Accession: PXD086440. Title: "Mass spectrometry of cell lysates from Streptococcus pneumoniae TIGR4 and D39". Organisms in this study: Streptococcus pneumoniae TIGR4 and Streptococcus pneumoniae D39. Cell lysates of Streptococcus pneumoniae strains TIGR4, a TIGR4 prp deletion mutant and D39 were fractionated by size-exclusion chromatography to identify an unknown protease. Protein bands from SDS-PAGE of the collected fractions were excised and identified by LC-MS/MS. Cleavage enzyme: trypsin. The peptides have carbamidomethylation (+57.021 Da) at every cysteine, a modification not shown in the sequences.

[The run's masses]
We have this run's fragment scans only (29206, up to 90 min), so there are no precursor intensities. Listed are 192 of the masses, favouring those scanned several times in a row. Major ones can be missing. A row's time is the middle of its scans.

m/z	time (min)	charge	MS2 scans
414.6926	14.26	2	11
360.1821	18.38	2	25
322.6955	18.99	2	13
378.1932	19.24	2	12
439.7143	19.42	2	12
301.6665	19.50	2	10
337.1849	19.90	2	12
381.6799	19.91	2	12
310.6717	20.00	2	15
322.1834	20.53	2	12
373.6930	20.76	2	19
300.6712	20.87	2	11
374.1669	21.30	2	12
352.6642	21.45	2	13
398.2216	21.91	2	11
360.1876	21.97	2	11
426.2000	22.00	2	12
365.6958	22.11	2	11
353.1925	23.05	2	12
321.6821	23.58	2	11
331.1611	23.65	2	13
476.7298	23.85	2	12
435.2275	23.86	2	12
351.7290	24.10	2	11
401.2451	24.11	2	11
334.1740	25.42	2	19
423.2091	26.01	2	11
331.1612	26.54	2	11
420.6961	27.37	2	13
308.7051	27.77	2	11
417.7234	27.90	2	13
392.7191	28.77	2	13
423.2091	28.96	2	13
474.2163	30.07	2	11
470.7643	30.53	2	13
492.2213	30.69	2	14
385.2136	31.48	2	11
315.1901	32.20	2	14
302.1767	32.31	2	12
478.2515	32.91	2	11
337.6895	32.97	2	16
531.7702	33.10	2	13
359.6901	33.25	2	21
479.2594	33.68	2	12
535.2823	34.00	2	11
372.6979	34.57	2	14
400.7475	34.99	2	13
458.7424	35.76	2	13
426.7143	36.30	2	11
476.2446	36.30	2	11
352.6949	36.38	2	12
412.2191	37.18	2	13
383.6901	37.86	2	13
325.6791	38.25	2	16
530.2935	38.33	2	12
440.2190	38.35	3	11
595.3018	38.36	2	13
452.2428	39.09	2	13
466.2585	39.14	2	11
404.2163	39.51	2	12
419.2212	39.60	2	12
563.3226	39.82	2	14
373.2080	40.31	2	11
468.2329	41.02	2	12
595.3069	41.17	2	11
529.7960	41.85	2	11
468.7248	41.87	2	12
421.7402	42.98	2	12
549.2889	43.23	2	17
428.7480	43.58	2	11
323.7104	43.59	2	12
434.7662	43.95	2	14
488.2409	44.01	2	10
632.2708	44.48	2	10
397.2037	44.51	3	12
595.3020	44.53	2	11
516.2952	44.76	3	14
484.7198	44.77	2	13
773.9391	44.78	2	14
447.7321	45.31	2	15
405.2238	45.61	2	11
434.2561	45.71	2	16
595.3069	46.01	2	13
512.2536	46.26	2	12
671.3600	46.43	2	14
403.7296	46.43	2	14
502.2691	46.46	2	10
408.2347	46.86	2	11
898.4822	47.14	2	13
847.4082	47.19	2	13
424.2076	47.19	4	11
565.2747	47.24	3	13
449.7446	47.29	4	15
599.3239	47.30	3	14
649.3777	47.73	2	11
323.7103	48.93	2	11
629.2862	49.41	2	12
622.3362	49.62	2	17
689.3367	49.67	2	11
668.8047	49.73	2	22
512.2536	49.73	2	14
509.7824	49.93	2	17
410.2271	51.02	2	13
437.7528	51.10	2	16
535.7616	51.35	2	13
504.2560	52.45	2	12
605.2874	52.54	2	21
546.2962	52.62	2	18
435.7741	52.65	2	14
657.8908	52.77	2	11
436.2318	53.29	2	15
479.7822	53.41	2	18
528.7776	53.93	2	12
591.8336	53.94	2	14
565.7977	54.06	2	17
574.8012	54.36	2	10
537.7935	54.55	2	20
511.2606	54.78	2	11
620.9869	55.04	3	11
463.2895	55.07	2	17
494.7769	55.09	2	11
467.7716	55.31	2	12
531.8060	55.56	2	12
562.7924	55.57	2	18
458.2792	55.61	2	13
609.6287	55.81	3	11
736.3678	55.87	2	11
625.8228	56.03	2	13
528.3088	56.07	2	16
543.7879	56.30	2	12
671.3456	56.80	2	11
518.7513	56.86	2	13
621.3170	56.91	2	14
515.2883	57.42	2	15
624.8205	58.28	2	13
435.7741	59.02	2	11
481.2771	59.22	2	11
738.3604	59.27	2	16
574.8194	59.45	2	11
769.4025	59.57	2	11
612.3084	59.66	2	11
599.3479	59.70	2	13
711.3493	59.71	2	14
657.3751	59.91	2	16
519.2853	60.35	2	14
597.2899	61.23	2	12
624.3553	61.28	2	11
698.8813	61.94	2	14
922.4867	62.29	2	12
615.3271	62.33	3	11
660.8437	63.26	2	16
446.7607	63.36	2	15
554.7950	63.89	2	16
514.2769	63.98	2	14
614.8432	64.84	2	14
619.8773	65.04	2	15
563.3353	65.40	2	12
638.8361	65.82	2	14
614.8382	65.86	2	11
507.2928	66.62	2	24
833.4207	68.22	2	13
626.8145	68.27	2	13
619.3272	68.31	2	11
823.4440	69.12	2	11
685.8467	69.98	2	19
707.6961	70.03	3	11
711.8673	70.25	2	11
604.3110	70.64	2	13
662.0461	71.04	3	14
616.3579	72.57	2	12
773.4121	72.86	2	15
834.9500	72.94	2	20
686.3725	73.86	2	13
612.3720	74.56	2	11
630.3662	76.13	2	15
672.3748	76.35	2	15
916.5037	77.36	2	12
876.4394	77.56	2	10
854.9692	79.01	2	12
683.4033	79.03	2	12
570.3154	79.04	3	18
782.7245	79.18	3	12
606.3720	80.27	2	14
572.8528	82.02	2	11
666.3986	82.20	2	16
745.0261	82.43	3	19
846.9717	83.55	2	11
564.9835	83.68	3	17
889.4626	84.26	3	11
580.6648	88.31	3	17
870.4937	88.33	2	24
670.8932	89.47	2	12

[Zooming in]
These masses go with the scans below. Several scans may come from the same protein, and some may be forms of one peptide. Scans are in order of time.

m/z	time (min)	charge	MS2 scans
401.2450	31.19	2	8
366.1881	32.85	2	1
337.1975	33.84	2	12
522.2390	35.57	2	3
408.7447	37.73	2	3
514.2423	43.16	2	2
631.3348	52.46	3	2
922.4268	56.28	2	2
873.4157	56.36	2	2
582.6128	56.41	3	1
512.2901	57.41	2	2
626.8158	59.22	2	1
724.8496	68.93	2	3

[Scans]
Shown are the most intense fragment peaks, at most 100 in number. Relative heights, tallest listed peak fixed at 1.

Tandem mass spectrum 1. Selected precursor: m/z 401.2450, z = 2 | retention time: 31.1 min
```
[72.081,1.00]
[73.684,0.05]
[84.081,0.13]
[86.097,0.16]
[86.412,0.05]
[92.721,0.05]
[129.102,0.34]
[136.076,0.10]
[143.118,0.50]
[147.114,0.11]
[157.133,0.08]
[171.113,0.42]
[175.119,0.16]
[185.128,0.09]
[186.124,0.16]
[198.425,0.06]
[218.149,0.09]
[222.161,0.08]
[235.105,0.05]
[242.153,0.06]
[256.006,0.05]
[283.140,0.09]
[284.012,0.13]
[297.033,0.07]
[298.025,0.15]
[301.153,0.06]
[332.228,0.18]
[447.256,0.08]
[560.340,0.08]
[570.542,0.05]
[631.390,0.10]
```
Leading candidate: VAALDGKK (near certain)
Source protein: Ketol-acid reductoisomerase (NADP(+)) (ilvC, Q04M32)
Explained peaks:
147.114 y(1)
332.228 y(3)
447.256 y(4)
560.340 y(5)
631.390 y(6)
171.113 b(2)
242.153 b(3)
129.102 y(1)-H2O
143.118 a(2)
157.133 internal AL-CO
185.128 internal AL
186.124 internal GK
301.153 internal DGK
72.081 immonium V
84.081 immonium K-NH3
86.097 immonium L/I

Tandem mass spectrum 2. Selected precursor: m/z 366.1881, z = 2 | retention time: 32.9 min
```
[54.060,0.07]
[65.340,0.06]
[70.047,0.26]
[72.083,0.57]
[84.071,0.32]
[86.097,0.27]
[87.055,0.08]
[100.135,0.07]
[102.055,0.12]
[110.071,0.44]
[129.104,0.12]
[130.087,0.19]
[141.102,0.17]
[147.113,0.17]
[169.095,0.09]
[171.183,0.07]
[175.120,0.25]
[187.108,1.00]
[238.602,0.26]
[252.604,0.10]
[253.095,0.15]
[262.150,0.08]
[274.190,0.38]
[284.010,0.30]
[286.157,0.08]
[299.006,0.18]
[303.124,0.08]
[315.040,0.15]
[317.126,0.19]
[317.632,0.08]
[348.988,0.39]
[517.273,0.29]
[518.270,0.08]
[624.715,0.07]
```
Leading candidate: none found

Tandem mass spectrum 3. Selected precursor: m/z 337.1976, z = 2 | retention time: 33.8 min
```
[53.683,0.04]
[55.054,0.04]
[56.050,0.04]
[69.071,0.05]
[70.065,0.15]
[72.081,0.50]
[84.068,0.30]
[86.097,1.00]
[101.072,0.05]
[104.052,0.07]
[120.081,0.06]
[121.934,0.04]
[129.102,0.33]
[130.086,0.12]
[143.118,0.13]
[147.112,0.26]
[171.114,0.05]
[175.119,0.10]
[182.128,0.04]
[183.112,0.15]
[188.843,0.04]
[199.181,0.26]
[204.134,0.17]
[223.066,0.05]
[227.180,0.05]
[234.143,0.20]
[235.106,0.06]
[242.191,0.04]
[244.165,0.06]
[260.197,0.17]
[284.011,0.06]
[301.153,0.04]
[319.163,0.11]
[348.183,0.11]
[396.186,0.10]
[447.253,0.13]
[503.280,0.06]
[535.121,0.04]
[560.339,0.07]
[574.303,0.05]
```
Compared with scan 1, this peptide measures about 128.09 Da lighter. Recurring here: scan 1's b(2) and y(1). Shifted by that mass: scan 1's y(3) to 204.134 (y(2) here), y(4) to 319.163 (y(3) here).
Leading candidate: VAALDGK (very likely)
Source protein: Ketol-acid reductoisomerase (NADP(+)) (ilvC, Q04M32)
Explained peaks:
147.112 y(1)
204.134 y(2)
319.163 y(3)
503.280 y(5)
171.114 b(2)
129.102 y(1)-H2O
130.086 y(1)-NH3
301.153 y(3)-H2O
143.118 a(2)
72.081 immonium V
86.097 immonium L/I

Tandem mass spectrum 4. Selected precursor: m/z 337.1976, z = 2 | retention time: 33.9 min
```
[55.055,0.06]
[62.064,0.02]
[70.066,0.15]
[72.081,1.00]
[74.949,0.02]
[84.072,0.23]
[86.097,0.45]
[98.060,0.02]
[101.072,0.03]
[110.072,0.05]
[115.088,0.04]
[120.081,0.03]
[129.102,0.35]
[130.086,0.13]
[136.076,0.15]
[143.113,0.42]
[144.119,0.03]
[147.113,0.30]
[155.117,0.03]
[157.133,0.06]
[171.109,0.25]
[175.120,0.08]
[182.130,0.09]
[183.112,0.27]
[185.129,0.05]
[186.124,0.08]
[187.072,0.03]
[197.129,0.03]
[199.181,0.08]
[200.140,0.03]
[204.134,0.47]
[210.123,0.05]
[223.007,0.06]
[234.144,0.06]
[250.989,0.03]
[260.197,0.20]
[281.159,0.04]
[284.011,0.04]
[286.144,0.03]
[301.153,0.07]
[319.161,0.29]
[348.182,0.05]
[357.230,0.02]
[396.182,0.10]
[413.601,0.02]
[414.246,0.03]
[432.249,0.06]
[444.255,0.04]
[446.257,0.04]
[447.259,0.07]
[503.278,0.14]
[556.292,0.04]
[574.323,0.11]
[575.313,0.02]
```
The same precursor as scan 3 and at about the same time. Shared peaks include scan 3's y(1), y(2), y(3) and y(5).
Leading candidate: VAALDGK (near certain)
Source protein: Ketol-acid reductoisomerase (NADP(+)) (ilvC, Q04M32)
Explained peaks:
147.113 y(1)
204.134 y(2)
319.161 y(3)
432.249 y(4)
503.278 y(5)
574.323 y(6)
129.102 y(1)-H2O
130.086 y(1)-NH3
186.124 y(2)-H2O
301.153 y(3)-H2O
157.133 internal AL-CO
185.129 internal AL
72.081 immonium V
86.097 immonium L/I

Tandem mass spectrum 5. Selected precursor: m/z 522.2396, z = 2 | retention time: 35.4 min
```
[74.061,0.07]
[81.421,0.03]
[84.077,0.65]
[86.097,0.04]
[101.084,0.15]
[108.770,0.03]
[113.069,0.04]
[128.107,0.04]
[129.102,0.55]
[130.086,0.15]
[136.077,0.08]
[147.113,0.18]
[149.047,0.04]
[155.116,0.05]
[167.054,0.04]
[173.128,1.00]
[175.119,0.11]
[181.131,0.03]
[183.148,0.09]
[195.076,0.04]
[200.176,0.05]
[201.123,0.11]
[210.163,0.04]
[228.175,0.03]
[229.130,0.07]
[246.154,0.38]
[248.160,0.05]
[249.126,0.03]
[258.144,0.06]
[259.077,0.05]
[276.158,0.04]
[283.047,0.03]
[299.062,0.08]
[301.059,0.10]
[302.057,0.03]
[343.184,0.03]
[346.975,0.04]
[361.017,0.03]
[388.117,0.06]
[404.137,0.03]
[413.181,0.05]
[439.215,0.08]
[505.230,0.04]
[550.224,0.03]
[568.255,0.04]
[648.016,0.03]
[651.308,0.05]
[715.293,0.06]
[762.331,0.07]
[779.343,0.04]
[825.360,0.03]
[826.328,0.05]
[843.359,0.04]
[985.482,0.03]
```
Leading candidate: TVQM[Oxidation]EYEK (near certain)
Source protein: Ketol-acid reductoisomerase (NADP(+)) (ilvC, Q04M32)
Explained peaks:
147.113 y(1)
276.158 y(2)
439.215 y(3)
568.255 y(4)
715.293 y(5)
843.359 y(6)
201.123 b(2)
129.102 y(1)-H2O
130.086 y(1)-NH3
258.144 y(2)-H2O
825.360 y(6)-H2O
826.328 y(6)-NH3
413.181 y(6)-H2O++
74.061 a(1)
173.128 a(2)
136.077 immonium Y

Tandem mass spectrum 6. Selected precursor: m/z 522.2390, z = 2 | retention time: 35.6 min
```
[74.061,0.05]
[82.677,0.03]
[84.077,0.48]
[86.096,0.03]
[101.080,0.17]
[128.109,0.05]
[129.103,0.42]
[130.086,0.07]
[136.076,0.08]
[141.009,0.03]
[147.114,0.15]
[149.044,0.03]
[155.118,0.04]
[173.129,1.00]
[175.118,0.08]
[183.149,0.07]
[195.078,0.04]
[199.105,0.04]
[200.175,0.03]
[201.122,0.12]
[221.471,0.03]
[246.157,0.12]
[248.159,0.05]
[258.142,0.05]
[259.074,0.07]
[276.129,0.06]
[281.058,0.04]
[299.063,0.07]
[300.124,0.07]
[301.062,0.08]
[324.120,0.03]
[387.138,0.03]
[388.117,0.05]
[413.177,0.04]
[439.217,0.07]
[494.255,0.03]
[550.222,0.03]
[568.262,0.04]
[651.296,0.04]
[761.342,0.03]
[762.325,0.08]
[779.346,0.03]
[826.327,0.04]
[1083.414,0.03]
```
The same precursor as scan 5 and at about the same time. Recurring here: scan 5's b(2), y(1), y(3) and y(4).
Leading candidate: TVQM[Oxidation]EYEK (near certain)
Source protein: Ketol-acid reductoisomerase (NADP(+)) (ilvC, Q04M32)
Explained peaks:
147.114 y(1)
439.217 y(3)
568.262 y(4)
201.122 b(2)
129.103 y(1)-H2O
130.086 y(1)-NH3
258.142 y(2)-H2O
651.296 y(5)-CH4SO
826.327 y(6)-NH3
413.177 y(6)-H2O++
74.061 a(1)
173.129 a(2)
136.076 immonium Y

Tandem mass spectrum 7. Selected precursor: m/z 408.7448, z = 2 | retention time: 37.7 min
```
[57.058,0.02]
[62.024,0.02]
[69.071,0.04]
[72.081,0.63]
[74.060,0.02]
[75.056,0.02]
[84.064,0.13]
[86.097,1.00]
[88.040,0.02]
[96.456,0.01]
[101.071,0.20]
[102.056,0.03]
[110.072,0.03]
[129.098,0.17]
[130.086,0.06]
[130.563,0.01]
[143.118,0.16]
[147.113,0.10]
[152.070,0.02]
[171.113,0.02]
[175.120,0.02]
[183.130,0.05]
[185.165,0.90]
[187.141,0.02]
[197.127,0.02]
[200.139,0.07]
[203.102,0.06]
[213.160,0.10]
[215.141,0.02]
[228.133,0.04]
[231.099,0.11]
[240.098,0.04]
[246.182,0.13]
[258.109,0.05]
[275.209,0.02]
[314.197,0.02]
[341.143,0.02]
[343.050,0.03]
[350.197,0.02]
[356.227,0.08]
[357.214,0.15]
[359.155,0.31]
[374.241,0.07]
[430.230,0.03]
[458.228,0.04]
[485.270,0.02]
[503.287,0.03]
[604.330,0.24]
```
Leading candidate: VITEQVK (near certain)
Source protein: Ketol-acid reductoisomerase (NADP(+)) (ilvC, Q04M32)
Explained peaks:
147.113 y(1)
246.182 y(2)
374.241 y(3)
503.287 y(4)
604.330 y(5)
213.160 b(2)
130.086 y(1)-NH3
356.227 y(3)-H2O
357.214 y(3)-NH3
485.270 y(4)-H2O
185.165 a(2)
197.127 internal IT-H2O
200.139 internal QV-CO
203.102 internal TE-CO
215.141 internal IT
228.133 internal QV
231.099 internal TE
240.098 internal EQ-H2O
258.109 internal EQ
341.143 internal TEQ-H2O
359.155 internal TEQ
458.228 internal TEQV
72.081 immonium V
74.060 immonium T
86.097 immonium L/I
101.071 immonium Q
102.056 immonium E

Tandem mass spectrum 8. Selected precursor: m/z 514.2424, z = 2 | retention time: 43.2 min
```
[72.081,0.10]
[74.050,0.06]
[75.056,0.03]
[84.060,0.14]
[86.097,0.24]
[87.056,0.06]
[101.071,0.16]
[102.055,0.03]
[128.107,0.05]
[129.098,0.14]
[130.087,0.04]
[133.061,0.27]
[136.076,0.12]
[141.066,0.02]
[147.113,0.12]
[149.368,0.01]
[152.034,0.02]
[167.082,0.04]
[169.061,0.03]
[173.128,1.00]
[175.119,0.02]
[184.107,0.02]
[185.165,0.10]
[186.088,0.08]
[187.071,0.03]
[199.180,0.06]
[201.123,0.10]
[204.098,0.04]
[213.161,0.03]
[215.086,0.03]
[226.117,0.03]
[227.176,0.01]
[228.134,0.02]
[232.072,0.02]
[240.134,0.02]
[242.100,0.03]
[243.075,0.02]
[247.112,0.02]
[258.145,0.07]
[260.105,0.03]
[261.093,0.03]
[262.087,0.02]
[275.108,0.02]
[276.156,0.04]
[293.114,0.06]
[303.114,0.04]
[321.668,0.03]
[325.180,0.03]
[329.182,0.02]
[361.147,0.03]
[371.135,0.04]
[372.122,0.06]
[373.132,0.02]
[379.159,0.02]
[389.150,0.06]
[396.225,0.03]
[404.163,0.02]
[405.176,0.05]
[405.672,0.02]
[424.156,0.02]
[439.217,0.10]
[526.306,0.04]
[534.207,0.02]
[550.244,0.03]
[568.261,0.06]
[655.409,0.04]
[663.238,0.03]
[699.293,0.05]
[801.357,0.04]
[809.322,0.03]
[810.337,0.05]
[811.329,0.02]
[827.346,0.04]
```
Against scan 6, this peptide measures about 15.99 Da lighter. The peaks in common include scan 6's b(2), y(1), y(3) and y(4).
Leading candidate: TVQMEYEK (near certain)
Source protein: Ketol-acid reductoisomerase (NADP(+)) (ilvC, Q04M32)
Explained peaks:
147.113 y(1)
276.156 y(2)
439.217 y(3)
568.261 y(4)
699.293 y(5)
201.123 b(2)
329.182 b(3)
130.087 y(1)-NH3
258.145 y(2)-H2O
550.244 y(4)-H2O
810.337 y(6)-NH3
405.176 y(6)-H2O++
405.672 y(6)-NH3++
173.128 a(2)
228.134 internal VQ
260.105 internal QM
293.114 internal EY
371.135 internal QME-H2O
389.150 internal QME
424.156 internal MEY
72.081 immonium V
101.071 immonium Q
102.055 immonium E
136.076 immonium Y

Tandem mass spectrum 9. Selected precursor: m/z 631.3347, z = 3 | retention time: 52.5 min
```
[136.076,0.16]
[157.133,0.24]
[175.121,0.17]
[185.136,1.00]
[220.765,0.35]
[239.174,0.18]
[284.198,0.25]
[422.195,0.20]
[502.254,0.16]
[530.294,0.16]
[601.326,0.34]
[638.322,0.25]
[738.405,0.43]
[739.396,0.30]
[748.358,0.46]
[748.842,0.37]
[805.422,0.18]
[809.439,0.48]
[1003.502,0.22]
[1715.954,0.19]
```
Leading candidate: IAVIGYGSQGHAHAQNLR (very likely)
Source protein: Ketol-acid reductoisomerase (NADP(+)) (ilvC, Q04M32)
Explained peaks:
175.121 y(1)
530.294 y(4)
738.405 y(6)
809.439 y(7)
1003.502 y(9)
502.254 y(9)++
638.322 y(12)++
748.358 y(14)++
284.198 b(3)
157.133 a(2)
136.076 immonium Y

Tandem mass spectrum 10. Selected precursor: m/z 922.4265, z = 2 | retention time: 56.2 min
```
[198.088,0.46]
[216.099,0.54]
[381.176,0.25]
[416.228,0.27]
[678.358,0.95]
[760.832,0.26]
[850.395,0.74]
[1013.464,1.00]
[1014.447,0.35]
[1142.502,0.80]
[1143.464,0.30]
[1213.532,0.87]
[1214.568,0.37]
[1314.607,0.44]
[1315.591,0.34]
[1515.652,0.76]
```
Leading candidate: QSISNTAEYGDYVSGPR (near certain)
Source protein: Ketol-acid reductoisomerase (NADP(+)) (ilvC, Q04M32)
Explained peaks:
416.228 y(4)
678.358 y(6)
850.395 y(8)
1013.464 y(9)
1142.502 y(10)
1213.532 y(11)
1314.607 y(12)
216.099 b(2)
1515.652 b(14)
198.088 b(2)-H2O

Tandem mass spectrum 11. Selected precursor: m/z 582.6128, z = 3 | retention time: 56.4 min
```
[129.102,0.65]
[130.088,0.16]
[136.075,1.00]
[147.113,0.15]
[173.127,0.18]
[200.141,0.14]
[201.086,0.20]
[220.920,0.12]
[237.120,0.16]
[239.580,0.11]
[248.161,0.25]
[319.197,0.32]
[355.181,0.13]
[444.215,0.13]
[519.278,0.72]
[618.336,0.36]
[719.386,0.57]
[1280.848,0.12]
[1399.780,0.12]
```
Leading candidate: AKEDGFDTYTVAEATK (near certain)
Source protein: Ketol-acid reductoisomerase (NADP(+)) (ilvC, Q04M32)
Explained peaks:
147.113 y(1)
248.161 y(2)
319.197 y(3)
519.278 y(5)
618.336 y(6)
719.386 y(7)
200.141 b(2)
444.215 b(4)
129.102 y(1)-H2O
130.088 y(1)-NH3
201.086 internal AE
136.075 immonium Y

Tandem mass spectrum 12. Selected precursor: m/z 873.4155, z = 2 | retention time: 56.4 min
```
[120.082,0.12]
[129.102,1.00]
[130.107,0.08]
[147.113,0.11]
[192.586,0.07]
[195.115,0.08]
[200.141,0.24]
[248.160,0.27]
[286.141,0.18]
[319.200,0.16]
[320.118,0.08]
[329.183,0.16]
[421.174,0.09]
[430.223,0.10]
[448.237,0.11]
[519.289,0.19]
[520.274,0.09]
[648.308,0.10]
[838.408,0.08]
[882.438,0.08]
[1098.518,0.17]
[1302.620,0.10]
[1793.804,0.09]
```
The same neutral mass as scan 11, in a different charge state and at about the same time. Shared peaks include scan 11's b(2), y(1), y(2) and y(3).
Leading candidate: AKEDGFDTYTVAEATK (near certain)
Source protein: Ketol-acid reductoisomerase (NADP(+)) (ilvC, Q04M32)
Explained peaks:
147.113 y(1)
248.160 y(2)
319.200 y(3)
448.237 y(4)
1098.518 y(10)
1302.620 y(12)
200.141 b(2)
329.183 b(3)
648.308 b(6)
129.102 y(1)-H2O
430.223 y(4)-H2O
421.174 internal GFDT
120.082 immonium F
130.107 y(1)-H2O isotope

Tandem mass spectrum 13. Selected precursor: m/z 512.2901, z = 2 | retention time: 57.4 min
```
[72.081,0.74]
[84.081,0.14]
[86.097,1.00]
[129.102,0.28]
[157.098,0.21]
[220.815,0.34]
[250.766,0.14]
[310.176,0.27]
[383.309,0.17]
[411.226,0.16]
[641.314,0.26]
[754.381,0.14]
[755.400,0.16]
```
Leading candidate: VGLLETTYK (near certain)
Source protein: Ketol-acid reductoisomerase (NADP(+)) (ilvC, Q04M32)
Explained peaks:
310.176 y(2)
411.226 y(3)
641.314 y(5)
157.098 b(2)
129.102 a(2)
72.081 immonium V
84.081 immonium K-NH3
86.097 immonium L/I

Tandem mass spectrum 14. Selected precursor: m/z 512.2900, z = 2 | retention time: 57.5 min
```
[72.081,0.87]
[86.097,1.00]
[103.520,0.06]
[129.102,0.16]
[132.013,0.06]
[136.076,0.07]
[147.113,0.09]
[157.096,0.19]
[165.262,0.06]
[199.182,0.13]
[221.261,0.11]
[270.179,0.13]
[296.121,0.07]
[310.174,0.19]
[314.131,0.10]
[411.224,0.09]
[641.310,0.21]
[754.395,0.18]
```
The same precursor as scan 13 and at about the same time. Recurring here: that scan's b(2), y(2), y(3) and y(5).
Leading candidate: VGLLETTYK (near certain)
Source protein: Ketol-acid reductoisomerase (NADP(+)) (ilvC, Q04M32)
Explained peaks:
147.113 y(1)
310.174 y(2)
411.224 y(3)
641.310 y(5)
754.395 y(6)
157.096 b(2)
270.179 b(3)
129.102 a(2)
72.081 immonium V
86.097 immonium L/I
136.076 immonium Y

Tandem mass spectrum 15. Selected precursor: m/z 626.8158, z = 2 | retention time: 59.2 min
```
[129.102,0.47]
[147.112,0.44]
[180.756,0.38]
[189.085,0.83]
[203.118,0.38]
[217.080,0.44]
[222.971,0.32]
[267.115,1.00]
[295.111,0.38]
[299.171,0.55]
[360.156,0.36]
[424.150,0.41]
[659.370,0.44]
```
Leading candidate: M[Oxidation]FEAVGLQVDK (very likely)
Source protein: Pseudouridine synthase (rluB, A0A0H2ZM97)
Explained peaks:
147.112 y(1)
659.370 y(6)
295.111 b(2)
424.150 b(3)
129.102 y(1)-H2O
360.156 b(3)-CH4SO
267.115 a(2)
299.171 internal GLQ

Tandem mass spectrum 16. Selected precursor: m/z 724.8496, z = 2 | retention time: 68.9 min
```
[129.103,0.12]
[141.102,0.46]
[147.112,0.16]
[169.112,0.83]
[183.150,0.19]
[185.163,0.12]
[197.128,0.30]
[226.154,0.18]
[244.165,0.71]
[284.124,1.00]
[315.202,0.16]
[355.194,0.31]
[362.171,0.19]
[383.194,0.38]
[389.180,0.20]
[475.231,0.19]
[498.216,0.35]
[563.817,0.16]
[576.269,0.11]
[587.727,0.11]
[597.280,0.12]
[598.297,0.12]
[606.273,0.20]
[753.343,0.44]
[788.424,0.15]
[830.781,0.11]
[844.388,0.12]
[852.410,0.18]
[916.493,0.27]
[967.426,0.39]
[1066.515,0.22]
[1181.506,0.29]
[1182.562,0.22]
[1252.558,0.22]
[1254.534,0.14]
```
Leading candidate: VPADVDVFMCAPK (near certain)
Source protein: Ketol-acid reductoisomerase (NADP(+)) (ilvC, Q04M32)
Explained peaks:
147.112 y(1)
244.165 y(2)
315.202 y(3)
475.231 y(4)
606.273 y(5)
753.343 y(6)
852.410 y(7)
967.426 y(8)
1066.515 y(9)
1252.558 y(11)
197.128 b(2)
383.194 b(4)
597.280 b(6)
129.103 y(1)-H2O
226.154 y(2)-H2O
355.194 a(4)
284.124 internal PAD
362.171 internal DVF
498.216 internal PADVD

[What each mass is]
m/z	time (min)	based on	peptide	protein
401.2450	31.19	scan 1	VAALDGKK	ilvC
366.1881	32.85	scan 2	unlabelled	-
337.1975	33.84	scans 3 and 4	VAALDGK	ilvC
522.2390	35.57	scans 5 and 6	TVQM[Oxidation]EYEK	ilvC
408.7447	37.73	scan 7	VITEQVK	ilvC
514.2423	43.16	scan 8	TVQMEYEK	ilvC
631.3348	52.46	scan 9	IAVIGYGSQGHAHAQNLR	ilvC
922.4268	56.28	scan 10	QSISNTAEYGDYVSGPR	ilvC
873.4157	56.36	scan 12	AKEDGFDTYTVAEATK	ilvC
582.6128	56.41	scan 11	AKEDGFDTYTVAEATK	ilvC
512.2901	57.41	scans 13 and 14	VGLLETTYK	ilvC
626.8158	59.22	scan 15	M[Oxidation]FEAVGLQVDK	rluB
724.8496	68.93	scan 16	VPADVDVFMCAPK	ilvC

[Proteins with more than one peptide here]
- Scans 1, 3, 4, 5, 6, 7, 8, 9, 10, 11, 12, 13, 14 and 16: 9 peptides of Ketol-acid reductoisomerase (NADP(+)) (ilvC, Q04M32). These scans cover residues 2-9, 13-38, 57-72, 119-131, 177-185 and 249-272 of its 340 residues.